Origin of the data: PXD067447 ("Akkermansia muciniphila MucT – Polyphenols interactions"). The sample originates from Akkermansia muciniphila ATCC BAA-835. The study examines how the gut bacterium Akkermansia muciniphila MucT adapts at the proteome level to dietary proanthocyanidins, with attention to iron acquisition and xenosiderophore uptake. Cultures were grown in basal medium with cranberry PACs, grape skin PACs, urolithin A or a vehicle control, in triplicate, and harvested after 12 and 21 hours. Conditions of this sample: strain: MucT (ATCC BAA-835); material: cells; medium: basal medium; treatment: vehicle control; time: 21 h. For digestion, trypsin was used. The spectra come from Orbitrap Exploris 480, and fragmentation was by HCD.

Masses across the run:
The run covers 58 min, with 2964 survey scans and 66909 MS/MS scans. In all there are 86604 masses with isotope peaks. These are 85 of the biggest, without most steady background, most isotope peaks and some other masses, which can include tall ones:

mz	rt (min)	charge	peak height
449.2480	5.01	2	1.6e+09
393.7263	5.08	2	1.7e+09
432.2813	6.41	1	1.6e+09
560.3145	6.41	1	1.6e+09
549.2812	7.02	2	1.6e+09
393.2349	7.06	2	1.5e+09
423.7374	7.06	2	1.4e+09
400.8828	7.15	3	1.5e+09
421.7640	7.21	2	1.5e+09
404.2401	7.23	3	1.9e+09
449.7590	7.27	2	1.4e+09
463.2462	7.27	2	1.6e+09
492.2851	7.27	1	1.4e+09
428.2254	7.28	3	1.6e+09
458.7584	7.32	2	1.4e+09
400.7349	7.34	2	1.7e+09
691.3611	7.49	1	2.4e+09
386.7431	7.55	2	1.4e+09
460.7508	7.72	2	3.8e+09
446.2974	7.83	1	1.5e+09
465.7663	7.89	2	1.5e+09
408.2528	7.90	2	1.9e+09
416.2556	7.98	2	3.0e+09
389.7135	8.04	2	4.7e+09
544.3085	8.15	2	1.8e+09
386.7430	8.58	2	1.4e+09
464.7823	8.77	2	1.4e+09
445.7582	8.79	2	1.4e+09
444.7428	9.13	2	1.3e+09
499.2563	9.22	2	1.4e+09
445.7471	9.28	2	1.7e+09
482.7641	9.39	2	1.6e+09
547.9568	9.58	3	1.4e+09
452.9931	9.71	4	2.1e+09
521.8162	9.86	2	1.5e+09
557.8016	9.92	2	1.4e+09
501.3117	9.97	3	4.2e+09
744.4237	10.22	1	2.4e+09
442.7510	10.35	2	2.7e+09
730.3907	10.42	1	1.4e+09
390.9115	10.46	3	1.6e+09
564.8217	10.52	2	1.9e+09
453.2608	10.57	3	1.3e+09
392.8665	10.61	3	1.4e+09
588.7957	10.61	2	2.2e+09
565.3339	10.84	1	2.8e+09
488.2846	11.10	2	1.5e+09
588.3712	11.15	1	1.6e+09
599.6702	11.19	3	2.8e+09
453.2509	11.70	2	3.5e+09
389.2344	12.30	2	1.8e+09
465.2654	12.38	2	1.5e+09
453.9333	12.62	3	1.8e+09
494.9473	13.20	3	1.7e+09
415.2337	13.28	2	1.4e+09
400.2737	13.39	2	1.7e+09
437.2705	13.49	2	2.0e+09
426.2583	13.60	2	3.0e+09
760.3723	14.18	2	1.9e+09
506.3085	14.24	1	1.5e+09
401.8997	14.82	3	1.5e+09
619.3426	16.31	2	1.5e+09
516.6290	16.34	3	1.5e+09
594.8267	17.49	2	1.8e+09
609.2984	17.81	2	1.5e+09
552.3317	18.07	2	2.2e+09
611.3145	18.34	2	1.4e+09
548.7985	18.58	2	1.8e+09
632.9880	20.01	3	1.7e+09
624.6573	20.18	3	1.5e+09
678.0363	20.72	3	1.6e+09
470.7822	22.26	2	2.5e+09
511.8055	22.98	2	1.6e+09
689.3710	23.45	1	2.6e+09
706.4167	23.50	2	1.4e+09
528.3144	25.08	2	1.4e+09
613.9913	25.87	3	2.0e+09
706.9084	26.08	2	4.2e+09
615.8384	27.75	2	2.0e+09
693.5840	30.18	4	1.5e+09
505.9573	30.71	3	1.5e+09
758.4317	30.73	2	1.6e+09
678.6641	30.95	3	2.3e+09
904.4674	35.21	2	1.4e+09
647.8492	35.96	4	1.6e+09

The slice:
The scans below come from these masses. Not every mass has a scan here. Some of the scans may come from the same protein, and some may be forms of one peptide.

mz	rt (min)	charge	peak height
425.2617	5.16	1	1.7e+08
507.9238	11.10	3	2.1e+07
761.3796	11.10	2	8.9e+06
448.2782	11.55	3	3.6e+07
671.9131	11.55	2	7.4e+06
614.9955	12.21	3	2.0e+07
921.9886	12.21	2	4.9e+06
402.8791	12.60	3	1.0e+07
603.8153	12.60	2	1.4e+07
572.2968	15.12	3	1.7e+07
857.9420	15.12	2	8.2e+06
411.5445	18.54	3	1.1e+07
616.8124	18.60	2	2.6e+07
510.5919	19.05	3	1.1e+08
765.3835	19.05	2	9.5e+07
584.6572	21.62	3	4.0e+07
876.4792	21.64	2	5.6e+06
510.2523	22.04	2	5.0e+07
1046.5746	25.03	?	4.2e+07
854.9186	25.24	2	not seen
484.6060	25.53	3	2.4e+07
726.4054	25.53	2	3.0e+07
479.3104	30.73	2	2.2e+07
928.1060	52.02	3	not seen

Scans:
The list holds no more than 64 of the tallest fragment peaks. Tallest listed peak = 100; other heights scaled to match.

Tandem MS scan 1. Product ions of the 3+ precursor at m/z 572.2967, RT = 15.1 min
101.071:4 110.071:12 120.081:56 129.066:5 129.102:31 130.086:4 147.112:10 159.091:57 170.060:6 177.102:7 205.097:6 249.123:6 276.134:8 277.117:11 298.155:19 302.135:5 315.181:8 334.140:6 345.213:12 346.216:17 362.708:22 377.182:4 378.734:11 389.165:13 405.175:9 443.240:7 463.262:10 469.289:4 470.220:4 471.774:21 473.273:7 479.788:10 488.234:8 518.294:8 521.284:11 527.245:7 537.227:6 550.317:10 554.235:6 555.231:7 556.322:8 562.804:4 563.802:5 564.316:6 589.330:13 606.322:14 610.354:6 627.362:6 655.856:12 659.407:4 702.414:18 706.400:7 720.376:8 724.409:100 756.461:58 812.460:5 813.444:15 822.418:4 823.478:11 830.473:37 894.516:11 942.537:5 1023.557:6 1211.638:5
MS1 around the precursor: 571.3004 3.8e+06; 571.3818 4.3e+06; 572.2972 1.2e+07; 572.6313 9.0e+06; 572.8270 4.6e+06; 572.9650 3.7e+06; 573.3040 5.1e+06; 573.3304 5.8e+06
Explained peaks: 147.112 y1+, 469.289 y4+, 556.322 y5+, 627.362 y6+, 724.409 y7+, 362.708 y7++, 823.478 y8+, 894.516 y9+, 1023.557 y10+, 562.804 y11++, 1211.638 y12+, 606.322 y12++, 655.856 y13++, 720.376 y14++, 822.418 y16++, 129.066 b2+, 276.134 b3+, 405.175 b4+, 129.102 y1-H2O+, 130.086 y1-NH3+, 706.400 y7-H2O+, 101.071 a2+, 377.182 a4+, 302.135 int(TEA), 334.140 int(GFE), 389.165 int(STEA), 521.284 int(PASHK), 110.071 imm(H), 120.081 imm(F)
First choice: AGFEVSTEAVPASHKGK
Chance of being right: 0.99
Another precursor seems to contribute: WKQLAGGGSLK/2 at m/z 572.83, with 315.181 b2+, 443.240 b3+, 518.294 y6+, 589.330 y7+, 702.414 y8+, 830.473 y9+

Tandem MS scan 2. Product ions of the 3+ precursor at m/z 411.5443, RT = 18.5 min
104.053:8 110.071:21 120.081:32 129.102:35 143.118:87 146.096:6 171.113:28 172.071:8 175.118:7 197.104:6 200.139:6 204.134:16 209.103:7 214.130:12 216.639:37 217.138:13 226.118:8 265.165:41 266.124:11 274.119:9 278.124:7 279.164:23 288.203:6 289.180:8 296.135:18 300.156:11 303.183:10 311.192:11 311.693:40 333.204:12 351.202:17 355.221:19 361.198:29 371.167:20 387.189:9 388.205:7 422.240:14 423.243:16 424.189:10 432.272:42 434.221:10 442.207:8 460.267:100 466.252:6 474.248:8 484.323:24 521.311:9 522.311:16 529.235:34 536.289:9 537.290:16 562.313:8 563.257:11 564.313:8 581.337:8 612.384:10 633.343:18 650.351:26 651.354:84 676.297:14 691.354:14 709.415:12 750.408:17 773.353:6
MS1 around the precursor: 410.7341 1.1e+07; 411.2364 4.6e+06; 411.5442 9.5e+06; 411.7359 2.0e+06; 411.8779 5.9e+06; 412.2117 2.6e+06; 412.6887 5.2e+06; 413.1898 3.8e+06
Explained peaks: 371.167 y3+, 442.207 y4+, 529.235 y5+, 676.297 y6+, 773.353 y7+, 214.130 b2+, 361.198 b3+, 460.267 b4+, 279.164 b5++, 424.189 y4-H2O+, 197.104 b2-NH3+, 333.204 a3+, 432.272 a4+, 278.124 int(SAH-H2O), 296.135 int(SAH), 110.071 imm(H), 120.081 imm(F)
First choice: GRFVPFSAHQS
Chance of being right: 0.99
Another precursor seems to contribute: AVEVAFGK/2 at m/z 410.73, with 171.113 b2+, 204.134 y2+, 300.156 b3+, 351.202 y3+, 422.240 y4+, 521.311 y5+, 650.351 y6+

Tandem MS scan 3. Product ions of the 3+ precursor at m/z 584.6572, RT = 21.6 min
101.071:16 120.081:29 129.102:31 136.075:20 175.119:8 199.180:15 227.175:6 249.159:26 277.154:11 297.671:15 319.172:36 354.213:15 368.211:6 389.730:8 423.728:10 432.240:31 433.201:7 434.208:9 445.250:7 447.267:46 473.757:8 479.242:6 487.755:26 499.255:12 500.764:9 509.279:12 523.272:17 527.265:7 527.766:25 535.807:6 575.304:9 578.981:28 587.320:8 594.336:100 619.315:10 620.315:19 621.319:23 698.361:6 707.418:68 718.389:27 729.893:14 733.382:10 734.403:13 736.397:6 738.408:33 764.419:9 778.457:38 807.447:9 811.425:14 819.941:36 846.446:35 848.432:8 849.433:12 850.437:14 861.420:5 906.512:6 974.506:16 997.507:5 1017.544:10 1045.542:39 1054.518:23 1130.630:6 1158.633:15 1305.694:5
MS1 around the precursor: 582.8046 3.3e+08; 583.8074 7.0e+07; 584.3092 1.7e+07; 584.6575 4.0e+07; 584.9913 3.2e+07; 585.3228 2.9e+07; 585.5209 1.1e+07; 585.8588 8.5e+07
Explained peaks: 175.119 y1+, 319.172 y3+, 447.267 y4+, 594.336 y5+, 297.671 y5++, 707.418 y6+, 354.213 y6++, 778.457 y7+, 389.730 y7++, 906.512 y8+, 575.304 y10++, 738.408 y13++, 819.941 y14++, 277.154 b2+, 718.389 b6+, 846.446 b7+, 423.728 b7++, 974.506 b8+, 487.755 b8++, 1045.542 b9+, 523.272 b9++, 1158.633 b10+, 1305.694 b11+, 445.250 y8-NH3++, 1017.544 y9-NH3+, 509.279 y9-NH3++, 729.893 y13-NH3++, 811.425 y14-NH3++, 479.242 b8-NH3++, 249.159 a2+, 1130.630 a10+, 578.981 prec-NH3+++, 101.071 imm(Q), 120.081 imm(F), 136.075 imm(Y)
First choice: LYLRGDQQALFKGSR
Chance of being right: 0.99

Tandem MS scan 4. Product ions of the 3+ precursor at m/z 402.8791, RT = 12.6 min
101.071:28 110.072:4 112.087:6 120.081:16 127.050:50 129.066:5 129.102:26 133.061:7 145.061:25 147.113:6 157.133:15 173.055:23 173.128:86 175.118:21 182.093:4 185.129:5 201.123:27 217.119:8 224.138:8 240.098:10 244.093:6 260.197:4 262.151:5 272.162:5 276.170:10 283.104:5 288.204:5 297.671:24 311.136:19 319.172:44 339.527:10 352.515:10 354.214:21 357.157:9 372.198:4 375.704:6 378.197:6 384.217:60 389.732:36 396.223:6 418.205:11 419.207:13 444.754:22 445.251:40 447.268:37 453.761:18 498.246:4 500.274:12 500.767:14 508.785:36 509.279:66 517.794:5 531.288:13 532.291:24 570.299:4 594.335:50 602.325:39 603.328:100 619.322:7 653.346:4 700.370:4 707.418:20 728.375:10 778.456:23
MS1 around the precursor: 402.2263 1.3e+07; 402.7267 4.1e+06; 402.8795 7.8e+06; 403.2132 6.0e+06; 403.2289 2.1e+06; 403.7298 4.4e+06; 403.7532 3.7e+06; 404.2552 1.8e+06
Relative to scan 3, the neutral mass is about 545.33 Da lighter. The peaks in common include scan 3's y3+, y4+, y5+, y5++, y6+, y6++, y7+ and y7++. Shifted by that mass: scan 3's b6+ to 173.055 (b2+ here).
Explained peaks: 175.118 y1+, 262.151 y2+, 319.172 y3+, 447.268 y4+, 224.138 y4++, 594.335 y5+, 297.671 y5++, 707.418 y6+, 354.214 y6++, 778.456 y7+, 389.732 y7++, 453.761 y8++, 517.794 y9++, 173.055 b2+, 444.754 y8-H2O++, 445.251 y8-NH3++, 508.785 y9-H2O++, 509.279 y9-NH3++, 283.104 b3-H2O+, 145.061 a2+, 157.133 int(AL-CO), 185.129 int(AL), 244.093 int(DQ), 276.170 int(FK), 101.071 imm(Q), 112.087 imm(R-NH3), 120.081 imm(F)
First choice: GDQQALFKGSR
Chance of being right: 0.99

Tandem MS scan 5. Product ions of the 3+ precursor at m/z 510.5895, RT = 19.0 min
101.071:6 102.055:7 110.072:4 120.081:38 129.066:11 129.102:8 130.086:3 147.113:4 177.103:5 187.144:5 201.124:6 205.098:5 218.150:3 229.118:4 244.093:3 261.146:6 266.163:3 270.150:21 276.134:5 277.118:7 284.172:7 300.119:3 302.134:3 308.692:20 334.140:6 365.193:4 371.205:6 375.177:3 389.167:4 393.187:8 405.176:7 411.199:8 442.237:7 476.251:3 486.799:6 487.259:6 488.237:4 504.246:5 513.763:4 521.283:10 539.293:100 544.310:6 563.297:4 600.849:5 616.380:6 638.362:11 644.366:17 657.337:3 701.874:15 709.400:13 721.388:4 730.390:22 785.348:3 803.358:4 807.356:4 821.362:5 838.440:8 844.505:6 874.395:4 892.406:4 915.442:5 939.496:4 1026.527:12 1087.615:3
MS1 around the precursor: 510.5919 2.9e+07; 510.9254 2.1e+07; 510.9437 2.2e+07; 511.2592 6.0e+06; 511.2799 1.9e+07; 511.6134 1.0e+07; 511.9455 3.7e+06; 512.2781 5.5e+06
Against scan 1, this peptide measures about 185.12 Da lighter. Shared peaks include scan 1's b2+, b3+, b4+ and y1+. Moved by the same mass, divided by the ion's charge: scan 1's y4+ to 284.172 (y2+ here), y5+ to 371.205 (y3+ here), y6+ to 442.237 (y4+ here), y7+ to 539.293 (y5+ here), y7++ to 270.150 (y5++ here).
Explained peaks: 147.113 y1+, 284.172 y2+, 371.205 y3+, 442.237 y4+, 539.293 y5+, 270.150 y5++, 638.362 y6+, 709.400 y7+, 838.440 y8+, 939.496 y9+, 1026.527 y10+, 513.763 y10++, 563.297 y11++, 129.066 b2+, 276.134 b3+, 405.176 b4+, 504.246 b5+, 821.362 b8+, 892.406 b9+, 129.102 y1-H2O+, 130.086 y1-NH3+, 266.163 y2-H2O+, 177.103 y3-H2O++, 521.283 y5-H2O+, 261.146 y5-H2O++, 803.358 b8-H2O+, 874.395 b9-H2O+, 101.071 a2+, 476.251 a5+, 201.124 int(EV-CO), 205.098 int(GF), 229.118 int(EV), 277.118 int(FE), 302.134 int(TEA), 334.140 int(GFE), 389.167 int(STEA), 393.187 int(PASH), 102.055 imm(E), 110.072 imm(H), 120.081 imm(F)
First choice: AGFEVSTEAVPASHK
Chance of being right: 0.99
Another precursor seems to contribute: AGDSLDKLDLREAK/3 at m/z 510.94, with 218.150 y2+, 244.093 b3+, 616.380 y5+, 915.442 b9+, 1087.615 y9+

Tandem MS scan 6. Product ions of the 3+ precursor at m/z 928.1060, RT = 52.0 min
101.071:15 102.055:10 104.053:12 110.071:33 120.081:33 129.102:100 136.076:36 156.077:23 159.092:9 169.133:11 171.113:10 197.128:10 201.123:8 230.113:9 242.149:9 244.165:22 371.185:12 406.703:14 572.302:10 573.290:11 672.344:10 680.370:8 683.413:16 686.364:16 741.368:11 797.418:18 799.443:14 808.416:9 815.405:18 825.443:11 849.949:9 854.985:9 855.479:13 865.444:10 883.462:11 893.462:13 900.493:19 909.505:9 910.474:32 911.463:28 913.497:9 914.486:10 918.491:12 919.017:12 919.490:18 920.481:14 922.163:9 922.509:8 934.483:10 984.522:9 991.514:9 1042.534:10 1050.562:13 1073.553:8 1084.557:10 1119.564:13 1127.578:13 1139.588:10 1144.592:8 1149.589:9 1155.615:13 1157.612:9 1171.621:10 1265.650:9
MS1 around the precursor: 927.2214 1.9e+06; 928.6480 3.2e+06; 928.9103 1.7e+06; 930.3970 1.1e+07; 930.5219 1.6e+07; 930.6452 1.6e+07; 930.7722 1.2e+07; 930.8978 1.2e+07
Explained peaks: none
First choice: unassigned

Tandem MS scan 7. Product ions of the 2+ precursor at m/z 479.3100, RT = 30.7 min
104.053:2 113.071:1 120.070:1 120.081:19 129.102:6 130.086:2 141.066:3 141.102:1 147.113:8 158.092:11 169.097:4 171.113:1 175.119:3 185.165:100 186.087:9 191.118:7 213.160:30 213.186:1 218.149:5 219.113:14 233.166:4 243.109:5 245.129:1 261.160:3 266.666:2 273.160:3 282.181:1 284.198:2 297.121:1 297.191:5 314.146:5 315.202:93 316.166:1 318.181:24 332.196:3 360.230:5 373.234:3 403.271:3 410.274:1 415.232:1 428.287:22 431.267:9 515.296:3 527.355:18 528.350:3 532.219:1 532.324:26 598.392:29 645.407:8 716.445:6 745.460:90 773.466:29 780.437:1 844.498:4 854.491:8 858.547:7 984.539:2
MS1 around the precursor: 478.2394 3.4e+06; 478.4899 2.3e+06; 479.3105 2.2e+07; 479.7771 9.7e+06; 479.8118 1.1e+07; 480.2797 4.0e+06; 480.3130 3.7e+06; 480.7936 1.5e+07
Explained peaks: 147.113 y1+, 218.149 y2+, 315.202 y3+, 428.287 y4+, 527.355 y5+, 598.392 y6+, 745.460 y7+, 373.234 y7++, 858.547 y8+, 213.160 b2+, 360.230 b3+, 431.267 b4+, 129.102 y1-H2O+, 130.086 y1-NH3+, 297.191 y3-H2O+, 410.274 y4-H2O+, 185.165 a2+, 403.271 a4+, 141.102 int(PA-CO), 169.097 int(PA), 171.113 int(AV), 191.118 int(FA-CO), 219.113 int(FA), 233.166 int(IF-CO), 261.160 int(IF), 282.181 int(LPA), 284.198 int(AVL), 318.181 int(FAV), 332.196 int(IFA), 120.081 imm(F)
First choice: VIFAVLPAK
Chance of being right: 0.99

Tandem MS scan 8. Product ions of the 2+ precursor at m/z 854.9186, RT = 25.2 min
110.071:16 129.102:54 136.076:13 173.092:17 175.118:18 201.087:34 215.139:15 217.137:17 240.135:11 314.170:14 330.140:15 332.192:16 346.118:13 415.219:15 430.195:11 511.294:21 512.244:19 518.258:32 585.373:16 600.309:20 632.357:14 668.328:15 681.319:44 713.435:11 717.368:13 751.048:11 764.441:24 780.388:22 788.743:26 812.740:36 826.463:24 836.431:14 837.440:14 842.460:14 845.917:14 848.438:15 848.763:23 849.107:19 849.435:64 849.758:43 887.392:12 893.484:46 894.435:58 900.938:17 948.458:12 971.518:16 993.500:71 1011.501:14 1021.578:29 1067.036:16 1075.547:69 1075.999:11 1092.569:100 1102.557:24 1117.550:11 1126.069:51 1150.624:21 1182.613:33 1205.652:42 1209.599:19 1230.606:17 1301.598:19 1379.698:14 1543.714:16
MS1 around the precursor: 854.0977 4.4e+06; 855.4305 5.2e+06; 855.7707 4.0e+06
Explained peaks: 332.192 y4+, 518.258 y6+, 681.319 y7+, 780.388 y8+, 894.435 y9+, 993.500 y10+, 1092.569 y11+, 1205.652 y12+, 1379.698 y13+, 330.140 b4+, 129.102 y1-H2O+, 1075.547 y11-NH3+, 1011.501 b10-NH3+, 845.917 prec-H2O++, 346.118 int(NGC[Propionamide]), 136.076 imm(Y)
First choice: SANGC[Propionamide]IVVNVYGEGAGK
Chance of being right: 0.90

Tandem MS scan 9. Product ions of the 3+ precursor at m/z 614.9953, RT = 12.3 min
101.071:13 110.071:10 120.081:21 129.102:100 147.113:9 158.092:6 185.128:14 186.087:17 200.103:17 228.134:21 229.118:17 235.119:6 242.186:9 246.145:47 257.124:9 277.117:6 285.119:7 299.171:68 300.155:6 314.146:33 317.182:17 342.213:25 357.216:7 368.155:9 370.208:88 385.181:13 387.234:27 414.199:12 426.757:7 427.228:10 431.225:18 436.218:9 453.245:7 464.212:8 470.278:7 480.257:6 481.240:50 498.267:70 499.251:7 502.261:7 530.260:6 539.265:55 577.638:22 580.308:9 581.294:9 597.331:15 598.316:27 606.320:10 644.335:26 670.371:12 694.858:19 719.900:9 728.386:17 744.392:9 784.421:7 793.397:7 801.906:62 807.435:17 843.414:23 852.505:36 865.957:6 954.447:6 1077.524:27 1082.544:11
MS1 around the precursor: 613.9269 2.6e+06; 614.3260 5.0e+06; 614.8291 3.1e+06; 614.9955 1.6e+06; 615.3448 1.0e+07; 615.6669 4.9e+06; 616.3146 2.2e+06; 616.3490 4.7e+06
Against scan 1, this peptide measures about 128.10 Da heavier. The peaks in common include that scan's y1+. Moved by the same mass, divided by the ion's charge: that scan's y7+ to 852.505 (y8+ here), y7++ to 426.757 (y8++ here), y12++ to 670.371 (y13++ here), y13++ to 719.900 (y14++ here), y14++ to 784.421 (y15++ here).
Explained peaks: 147.113 y1+, 852.505 y8+, 426.757 y8++, 670.371 y13++, 719.900 y14++, 784.421 y15++, 129.102 y1-H2O+, 101.071 a2+, 110.071 imm(H), 120.081 imm(F)
First choice: AGFEVSTEAVPASHKGKK
Chance of being right: 0.90

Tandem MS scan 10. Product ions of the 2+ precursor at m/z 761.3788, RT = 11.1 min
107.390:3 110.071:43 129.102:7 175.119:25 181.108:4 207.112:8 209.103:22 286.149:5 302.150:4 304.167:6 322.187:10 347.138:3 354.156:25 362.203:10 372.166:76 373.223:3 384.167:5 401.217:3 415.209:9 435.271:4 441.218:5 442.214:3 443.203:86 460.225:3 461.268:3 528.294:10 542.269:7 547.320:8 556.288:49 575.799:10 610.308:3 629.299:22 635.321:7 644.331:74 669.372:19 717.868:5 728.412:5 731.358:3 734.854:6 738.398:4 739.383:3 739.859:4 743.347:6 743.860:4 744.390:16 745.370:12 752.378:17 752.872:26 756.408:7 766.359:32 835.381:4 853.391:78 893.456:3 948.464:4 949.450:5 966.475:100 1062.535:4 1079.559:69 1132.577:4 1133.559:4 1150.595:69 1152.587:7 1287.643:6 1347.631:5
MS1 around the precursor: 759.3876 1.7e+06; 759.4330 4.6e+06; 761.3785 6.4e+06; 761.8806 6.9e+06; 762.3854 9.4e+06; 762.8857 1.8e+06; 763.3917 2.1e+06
Explained peaks: 175.119 y1+, 441.218 y3+, 542.269 y4+, 629.299 y5+, 766.359 y6+, 853.391 y7+, 966.475 y8+, 1079.559 y9+, 1150.595 y10+, 575.799 y10++, 1287.643 y11+, 644.331 y11++, 717.868 y12++, 372.166 b3+, 443.203 b4+, 556.288 b5+, 669.372 b6+, 756.408 b7+, 893.456 b8+, 286.149 y2-H2O+, 835.381 y7-H2O+, 948.464 y8-H2O+, 949.450 y8-NH3+, 1062.535 y9-NH3+, 1132.577 y10-H2O+, 1133.559 y10-NH3+, 635.321 y11-H2O++, 354.156 b3-H2O+, 738.398 b7-H2O+, 207.112 a2+, 415.209 a4+, 528.294 a5+, 728.412 a7+, 752.378 prec-H2O++, 752.872 prec-NH3++, 181.108 int(HA-CO), 209.103 int(HA), 322.187 int(HAI), 435.271 int(HAIL), 110.071 imm(H)
First choice: SFHAILSHSTHER
Chance of being right: 0.99

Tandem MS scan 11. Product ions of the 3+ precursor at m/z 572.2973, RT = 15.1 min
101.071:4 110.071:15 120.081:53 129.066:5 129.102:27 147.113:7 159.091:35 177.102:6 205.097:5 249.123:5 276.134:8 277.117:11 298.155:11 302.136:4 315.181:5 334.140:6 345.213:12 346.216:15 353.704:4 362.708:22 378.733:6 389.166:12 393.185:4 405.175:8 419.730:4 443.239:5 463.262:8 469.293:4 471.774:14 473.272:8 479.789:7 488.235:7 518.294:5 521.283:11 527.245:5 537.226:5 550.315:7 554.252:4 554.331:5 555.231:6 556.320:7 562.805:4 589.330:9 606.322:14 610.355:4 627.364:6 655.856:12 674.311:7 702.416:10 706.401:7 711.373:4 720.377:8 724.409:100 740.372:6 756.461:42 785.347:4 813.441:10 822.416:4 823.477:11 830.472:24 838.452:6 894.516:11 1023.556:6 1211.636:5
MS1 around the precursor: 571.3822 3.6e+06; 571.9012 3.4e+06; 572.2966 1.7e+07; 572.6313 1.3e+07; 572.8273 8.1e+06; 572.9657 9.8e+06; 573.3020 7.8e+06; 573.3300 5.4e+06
The same precursor as scan 1 and at about the same time. Recurring here: scan 1's y9+, y10+, y11++, y12+, y12++, y13++, y14++ and y16++.
Explained peaks: 147.113 y1+, 556.320 y5+, 724.409 y7+, 362.708 y7++, 823.477 y8+, 894.516 y9+, 1023.556 y10+, 562.805 y11++, 1211.636 y12+, 606.322 y12++, 655.856 y13++, 720.377 y14++, 822.416 y16++, 129.066 b2+, 276.134 b3+, 405.175 b4+, 129.102 y1-H2O+, 706.401 y7-H2O+, 353.704 y7-H2O++, 711.373 y14-H2O++, 674.311 b7-H2O+, 101.071 a2+, 177.102 int(GF-CO), 205.097 int(GF), 249.123 int(FE-CO), 277.117 int(FE), 302.136 int(TEA), 334.140 int(GFE), 389.166 int(STEA), 393.185 int(PASH), 521.283 int(PASHK), 110.071 imm(H), 120.081 imm(F)
First choice: AGFEVSTEAVPASHKGK
Chance of being right: 0.99
Another precursor seems to contribute: WKQLAGGGSLK/2 at m/z 572.83, with 315.181 b2+, 443.239 b3+, 518.294 y6+, 589.330 y7+, 627.364 b5+, 702.416 y8+, 830.472 y9+

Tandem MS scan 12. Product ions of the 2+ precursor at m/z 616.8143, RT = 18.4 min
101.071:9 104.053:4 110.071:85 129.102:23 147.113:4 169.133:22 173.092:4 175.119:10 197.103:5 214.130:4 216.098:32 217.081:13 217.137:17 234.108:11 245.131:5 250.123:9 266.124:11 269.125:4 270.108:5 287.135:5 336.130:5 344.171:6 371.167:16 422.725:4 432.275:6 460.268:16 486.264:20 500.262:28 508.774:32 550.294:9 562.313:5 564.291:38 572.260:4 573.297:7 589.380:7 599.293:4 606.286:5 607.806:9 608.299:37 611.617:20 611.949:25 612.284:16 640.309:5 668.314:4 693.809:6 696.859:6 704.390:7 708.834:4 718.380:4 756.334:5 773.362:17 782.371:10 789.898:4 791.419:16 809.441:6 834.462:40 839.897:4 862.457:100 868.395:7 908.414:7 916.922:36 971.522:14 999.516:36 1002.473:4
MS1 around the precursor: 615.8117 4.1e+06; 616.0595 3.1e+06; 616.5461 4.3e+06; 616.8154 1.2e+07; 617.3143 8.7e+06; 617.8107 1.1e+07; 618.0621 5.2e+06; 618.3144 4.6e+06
Same neutral mass as scan 2, at another charge and at about the same time. Recurring here: that scan's b2+, b4+, y3+ and y7+.
Explained peaks: 234.108 y2+, 371.167 y3+, 773.362 y7+, 214.130 b2+, 460.268 b4+, 704.390 b6+, 791.419 b7+, 862.457 b8+, 999.516 b9+, 500.262 b9++, 564.291 b10++, 216.098 y2-H2O+, 217.081 y2-NH3+, 756.334 y7-NH3+, 1002.473 y9-NH3+, 197.103 b2-NH3+, 344.171 b3-NH3+, 422.725 b8-H2O++, 432.275 a4+, 834.462 a8+, 971.522 a9+, 607.806 prec-H2O++, 608.299 prec-NH3++, 266.124 int(HQ), 668.314 int(PFSAHQ), 101.071 imm(Q), 110.071 imm(H)
First choice: GRFVPFSAHQS
Chance of being right: 0.99

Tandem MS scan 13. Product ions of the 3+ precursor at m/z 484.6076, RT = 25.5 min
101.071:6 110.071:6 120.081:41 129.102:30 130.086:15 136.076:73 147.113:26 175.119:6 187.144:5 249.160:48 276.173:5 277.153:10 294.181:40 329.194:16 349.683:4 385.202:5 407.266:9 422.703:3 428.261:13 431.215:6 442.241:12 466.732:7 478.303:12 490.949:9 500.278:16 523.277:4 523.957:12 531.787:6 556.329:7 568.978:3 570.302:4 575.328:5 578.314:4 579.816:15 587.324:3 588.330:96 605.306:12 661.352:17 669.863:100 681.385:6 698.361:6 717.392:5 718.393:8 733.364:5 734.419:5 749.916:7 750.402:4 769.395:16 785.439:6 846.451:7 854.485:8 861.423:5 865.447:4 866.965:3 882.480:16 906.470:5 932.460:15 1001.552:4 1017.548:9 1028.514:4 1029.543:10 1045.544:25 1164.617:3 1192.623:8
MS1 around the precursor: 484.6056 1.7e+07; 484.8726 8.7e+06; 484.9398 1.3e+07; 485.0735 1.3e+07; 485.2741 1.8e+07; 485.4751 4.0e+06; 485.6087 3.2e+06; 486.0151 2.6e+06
Relative to scan 3, the neutral mass is about 300.15 Da lighter. The peaks in common include that scan's b2+, b6+, b7+, b9+ and b9++. Moved by the same mass, divided by the ion's charge: scan 3's y4+ to 147.113 (y1+ here), y5+ to 294.181 (y2+ here), y6+ to 407.266 (y3+ here), y7+ to 478.303 (y4+ here), y13++ to 588.330 (y10++ here).
Explained peaks: 147.113 y1+, 294.181 y2+, 407.266 y3+, 478.303 y4+, 734.419 y6+, 906.470 y8+, 531.787 y9++, 588.330 y10++, 669.863 y11++, 277.153 b2+, 718.393 b6+, 846.451 b7+, 1045.544 b9+, 523.277 b9++, 579.816 b10++, 129.102 y1-H2O+, 130.086 y1-NH3+, 276.173 y2-H2O+, 717.392 y6-NH3+, 661.352 y11-NH3++, 1028.514 b9-NH3+, 249.160 a2+, 1017.548 a9+, 442.241 int(LRGD), 101.071 imm(Q), 120.081 imm(F), 136.076 imm(Y)
First choice: LYLRGDQQALFK
Chance of being right: 0.99

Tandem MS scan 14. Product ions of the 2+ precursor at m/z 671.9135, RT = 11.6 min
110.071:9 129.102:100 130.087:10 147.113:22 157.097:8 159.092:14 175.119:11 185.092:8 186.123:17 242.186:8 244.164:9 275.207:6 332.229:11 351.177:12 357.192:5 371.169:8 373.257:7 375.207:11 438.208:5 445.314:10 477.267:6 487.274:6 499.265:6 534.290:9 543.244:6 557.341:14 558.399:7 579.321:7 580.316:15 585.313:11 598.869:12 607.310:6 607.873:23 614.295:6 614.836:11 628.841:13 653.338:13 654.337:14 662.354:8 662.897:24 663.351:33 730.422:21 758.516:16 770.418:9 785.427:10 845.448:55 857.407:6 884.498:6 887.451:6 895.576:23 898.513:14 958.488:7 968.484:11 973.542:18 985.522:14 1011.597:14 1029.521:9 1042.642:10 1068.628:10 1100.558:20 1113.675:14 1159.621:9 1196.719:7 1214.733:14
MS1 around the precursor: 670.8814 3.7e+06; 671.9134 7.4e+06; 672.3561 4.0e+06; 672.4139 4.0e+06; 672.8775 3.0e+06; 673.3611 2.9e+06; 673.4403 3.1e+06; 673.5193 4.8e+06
Explained peaks: 147.113 y1+, 275.207 y2+, 332.229 y3+, 445.314 y4+, 558.399 y5+, 758.516 y7+, 895.576 y8+, 1042.642 y9+, 1113.675 y10+, 557.341 y10++, 1214.733 y11+, 607.873 y11++, 585.313 b5+, 785.427 b7+, 898.513 b8+, 1011.597 b9+, 1068.628 b10+, 1196.719 b11+, 598.869 b11++, 129.102 y1-H2O+, 130.087 y1-NH3+, 662.897 prec-H2O++, 110.071 imm(H)
First choice: KTAFHTVILGKK
Chance of being right: 0.99

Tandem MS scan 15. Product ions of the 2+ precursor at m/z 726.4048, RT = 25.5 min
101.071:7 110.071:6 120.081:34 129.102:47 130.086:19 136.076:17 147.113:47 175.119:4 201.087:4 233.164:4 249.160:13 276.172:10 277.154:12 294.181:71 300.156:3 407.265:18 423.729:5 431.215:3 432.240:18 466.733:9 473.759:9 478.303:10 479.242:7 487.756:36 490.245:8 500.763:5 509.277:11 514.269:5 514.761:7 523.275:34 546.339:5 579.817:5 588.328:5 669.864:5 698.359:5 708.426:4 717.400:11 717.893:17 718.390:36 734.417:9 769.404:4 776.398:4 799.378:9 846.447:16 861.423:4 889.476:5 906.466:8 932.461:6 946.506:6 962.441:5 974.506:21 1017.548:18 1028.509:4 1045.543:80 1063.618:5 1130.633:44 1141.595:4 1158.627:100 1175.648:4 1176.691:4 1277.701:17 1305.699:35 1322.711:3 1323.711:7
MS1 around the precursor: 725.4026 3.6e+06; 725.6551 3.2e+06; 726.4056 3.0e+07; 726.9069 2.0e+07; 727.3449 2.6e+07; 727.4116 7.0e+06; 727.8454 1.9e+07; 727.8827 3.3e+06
The same neutral mass as scan 13, in a different charge state and at about the same time. The peaks in common include that scan's y1+, y2+, y3+, y4+, y6+, y8+, y10++ and y11++.
Explained peaks: 147.113 y1+, 294.181 y2+, 407.265 y3+, 478.303 y4+, 734.417 y6+, 906.466 y8+, 1175.648 y10+, 588.328 y10++, 669.864 y11++, 277.154 b2+, 546.339 b4+, 718.390 b6+, 846.447 b7+, 423.729 b7++, 974.506 b8+, 487.756 b8++, 1045.543 b9+, 523.275 b9++, 1158.627 b10+, 579.817 b10++, 1305.699 b11+, 129.102 y1-H2O+, 130.086 y1-NH3+, 276.172 y2-H2O+, 479.242 b8-NH3++, 1028.509 b9-NH3+, 514.269 b9-H2O++, 514.761 b9-NH3++, 1141.595 b10-NH3+, 249.160 a2+, 946.506 a8+, 1017.548 a9+, 1130.633 a10+, 1277.701 a11+, 717.400 prec-H2O++, 717.893 prec-NH3++, 101.071 imm(Q), 120.081 imm(F), 136.076 imm(Y)
First choice: LYLRGDQQALFK
Chance of being right: 0.99

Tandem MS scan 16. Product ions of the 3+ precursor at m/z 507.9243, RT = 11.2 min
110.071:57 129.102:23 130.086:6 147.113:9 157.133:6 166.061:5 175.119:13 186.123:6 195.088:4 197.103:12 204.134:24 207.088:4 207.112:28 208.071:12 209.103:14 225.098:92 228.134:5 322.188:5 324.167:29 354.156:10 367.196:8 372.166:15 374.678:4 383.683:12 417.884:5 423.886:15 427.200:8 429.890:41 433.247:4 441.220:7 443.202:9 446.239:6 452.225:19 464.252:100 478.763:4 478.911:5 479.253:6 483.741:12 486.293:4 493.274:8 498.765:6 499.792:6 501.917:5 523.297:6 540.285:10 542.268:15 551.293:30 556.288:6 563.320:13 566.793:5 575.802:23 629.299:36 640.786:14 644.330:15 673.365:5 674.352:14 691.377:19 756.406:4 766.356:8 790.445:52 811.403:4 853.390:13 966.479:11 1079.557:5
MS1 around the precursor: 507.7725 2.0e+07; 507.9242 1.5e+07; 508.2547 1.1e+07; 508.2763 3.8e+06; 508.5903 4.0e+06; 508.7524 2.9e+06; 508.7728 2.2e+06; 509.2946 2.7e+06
The same neutral mass as scan 10, in a different charge state and at about the same time. Recurring here: that scan's y4+, y5+, y6+, y7+, y8+, y9+, y10++ and y11++.
Explained peaks: 175.119 y1+, 441.220 y3+, 542.268 y4+, 629.299 y5+, 766.356 y6+, 383.683 y6++, 853.390 y7+, 427.200 y7++, 966.479 y8+, 483.741 y8++, 1079.557 y9+, 540.285 y9++, 575.802 y10++, 644.330 y11++, 429.890 y11+++, 478.911 y12+++, 372.166 b3+, 443.202 b4+, 556.288 b5+, 756.406 b7+, 374.678 y6-H2O++, 566.793 y10-H2O++, 354.156 b3-H2O+, 207.112 a2+, 501.917 prec-H2O+++, 322.188 int(HAI), 110.071 imm(H)
First choice: SFHAILSHSTHER
Chance of being right: 0.99
Another precursor seems to contribute: SHVQVPYGK/2 at m/z 507.77, with 147.113 y1+, 204.134 y2+, 225.098 b2+, 324.167 b3+, 367.196 y3+, 452.225 b4+, 464.252 y4+, 551.293 b5+, 563.320 y5+, 691.377 y6+, 790.445 y7+

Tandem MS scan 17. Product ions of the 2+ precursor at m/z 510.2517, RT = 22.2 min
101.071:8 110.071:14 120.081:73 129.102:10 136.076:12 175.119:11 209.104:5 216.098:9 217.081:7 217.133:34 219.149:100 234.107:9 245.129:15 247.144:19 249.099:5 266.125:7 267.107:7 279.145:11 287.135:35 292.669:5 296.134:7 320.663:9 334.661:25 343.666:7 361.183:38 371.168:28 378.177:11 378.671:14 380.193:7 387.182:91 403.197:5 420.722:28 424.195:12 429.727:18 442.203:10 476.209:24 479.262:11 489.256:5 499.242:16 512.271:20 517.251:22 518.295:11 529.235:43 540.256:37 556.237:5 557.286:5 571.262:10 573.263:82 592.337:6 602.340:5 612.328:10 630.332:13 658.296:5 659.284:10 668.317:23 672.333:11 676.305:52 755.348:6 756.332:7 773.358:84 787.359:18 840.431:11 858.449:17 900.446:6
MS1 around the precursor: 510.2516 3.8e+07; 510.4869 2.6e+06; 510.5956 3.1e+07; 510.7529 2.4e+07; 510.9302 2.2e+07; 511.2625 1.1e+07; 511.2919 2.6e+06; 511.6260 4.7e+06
Against scan 2, the neutral mass is about 213.12 Da lighter. Recurring here: that scan's y3+, y4+, y5+, y6+ and y7+. Moved by the same mass: scan 2's b4+ to 247.144 (b2+ here).
Explained peaks: 234.107 y2+, 371.168 y3+, 442.203 y4+, 529.235 y5+, 676.305 y6+, 773.358 y7+, 387.182 y7++, 247.144 b2+, 216.098 y2-H2O+, 217.081 y2-NH3+, 424.195 y4-H2O+, 658.296 y6-H2O+, 659.284 y6-NH3+, 755.348 y7-H2O+, 756.332 y7-NH3+, 378.177 y7-H2O++, 378.671 y7-NH3++, 219.149 a2+, 209.104 int(AH), 217.133 int(PF-CO), 245.129 int(PF), 266.125 int(HQ), 296.134 int(SAH), 403.197 int(PFSA), 540.256 int(PFSAH), 668.317 int(PFSAHQ), 101.071 imm(Q), 110.071 imm(H), 120.081 imm(F)
First choice: FVPFSAHQS
Chance of being right: 0.99

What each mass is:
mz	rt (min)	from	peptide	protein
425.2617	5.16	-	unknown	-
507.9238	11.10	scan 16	SFHAILSHSTHER	MnmC-like methyltransferase domain-containing protein (B2UPZ5)
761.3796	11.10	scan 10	SFHAILSHSTHER	MnmC-like methyltransferase domain-containing protein (B2UPZ5)
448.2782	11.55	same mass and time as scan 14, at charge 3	KTAFHTVILGKK	MnmC-like methyltransferase domain-containing protein (B2UPZ5)
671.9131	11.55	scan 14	KTAFHTVILGKK	MnmC-like methyltransferase domain-containing protein (B2UPZ5)
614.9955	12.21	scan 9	AGFEVSTEAVPASHKGKK	MnmC-like methyltransferase domain-containing protein (B2UPZ5)
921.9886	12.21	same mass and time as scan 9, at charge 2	AGFEVSTEAVPASHKGKK	MnmC-like methyltransferase domain-containing protein (B2UPZ5)
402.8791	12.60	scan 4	GDQQALFKGSR	Biopolymer transporter ExbD (B2UP15)
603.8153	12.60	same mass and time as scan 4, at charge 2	GDQQALFKGSR	Biopolymer transporter ExbD (B2UP15)
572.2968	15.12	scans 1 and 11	AGFEVSTEAVPASHKGK	MnmC-like methyltransferase domain-containing protein (B2UPZ5)
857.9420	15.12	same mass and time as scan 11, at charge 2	AGFEVSTEAVPASHKGK	MnmC-like methyltransferase domain-containing protein (B2UPZ5)
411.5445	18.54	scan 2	GRFVPFSAHQS	MnmC-like methyltransferase domain-containing protein (B2UPZ5)
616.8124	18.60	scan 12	GRFVPFSAHQS	MnmC-like methyltransferase domain-containing protein (B2UPZ5)
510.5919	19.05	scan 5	AGFEVSTEAVPASHK	MnmC-like methyltransferase domain-containing protein (B2UPZ5)
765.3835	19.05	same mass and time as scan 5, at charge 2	AGFEVSTEAVPASHK	MnmC-like methyltransferase domain-containing protein (B2UPZ5)
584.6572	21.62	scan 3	LYLRGDQQALFKGSR	Biopolymer transporter ExbD (B2UP15)
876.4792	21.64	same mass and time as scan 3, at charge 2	LYLRGDQQALFKGSR	Biopolymer transporter ExbD (B2UP15)
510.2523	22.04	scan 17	FVPFSAHQS	MnmC-like methyltransferase domain-containing protein (B2UPZ5)
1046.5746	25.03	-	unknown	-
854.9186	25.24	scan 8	SANGC[Propionamide]IVVNVYGEGAGK	Biopolymer transporter ExbD (B2UP15)
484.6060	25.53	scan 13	LYLRGDQQALFK	Biopolymer transporter ExbD (B2UP15)
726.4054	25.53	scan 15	LYLRGDQQALFK	Biopolymer transporter ExbD (B2UP15)
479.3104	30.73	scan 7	VIFAVLPAK	Biopolymer transporter ExbD (B2UP15)
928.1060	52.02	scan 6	unknown	-

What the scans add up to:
- Scans 1, 2, 5, 9, 10, 11, 12, 14, 16 and 17: 7 peptides of MnmC-like methyltransferase domain-containing protein (Amuc_0693, B2UPZ5). These scans cover residues 136-148 and 187-226 of its 226 residues.
- Scans 3, 4, 7, 8, 13 and 15: 5 peptides of Biopolymer transporter ExbD (Amuc_0547, B2UP15). These scans cover residues 61-77, 123-137 and 151-159 of its 168 residues.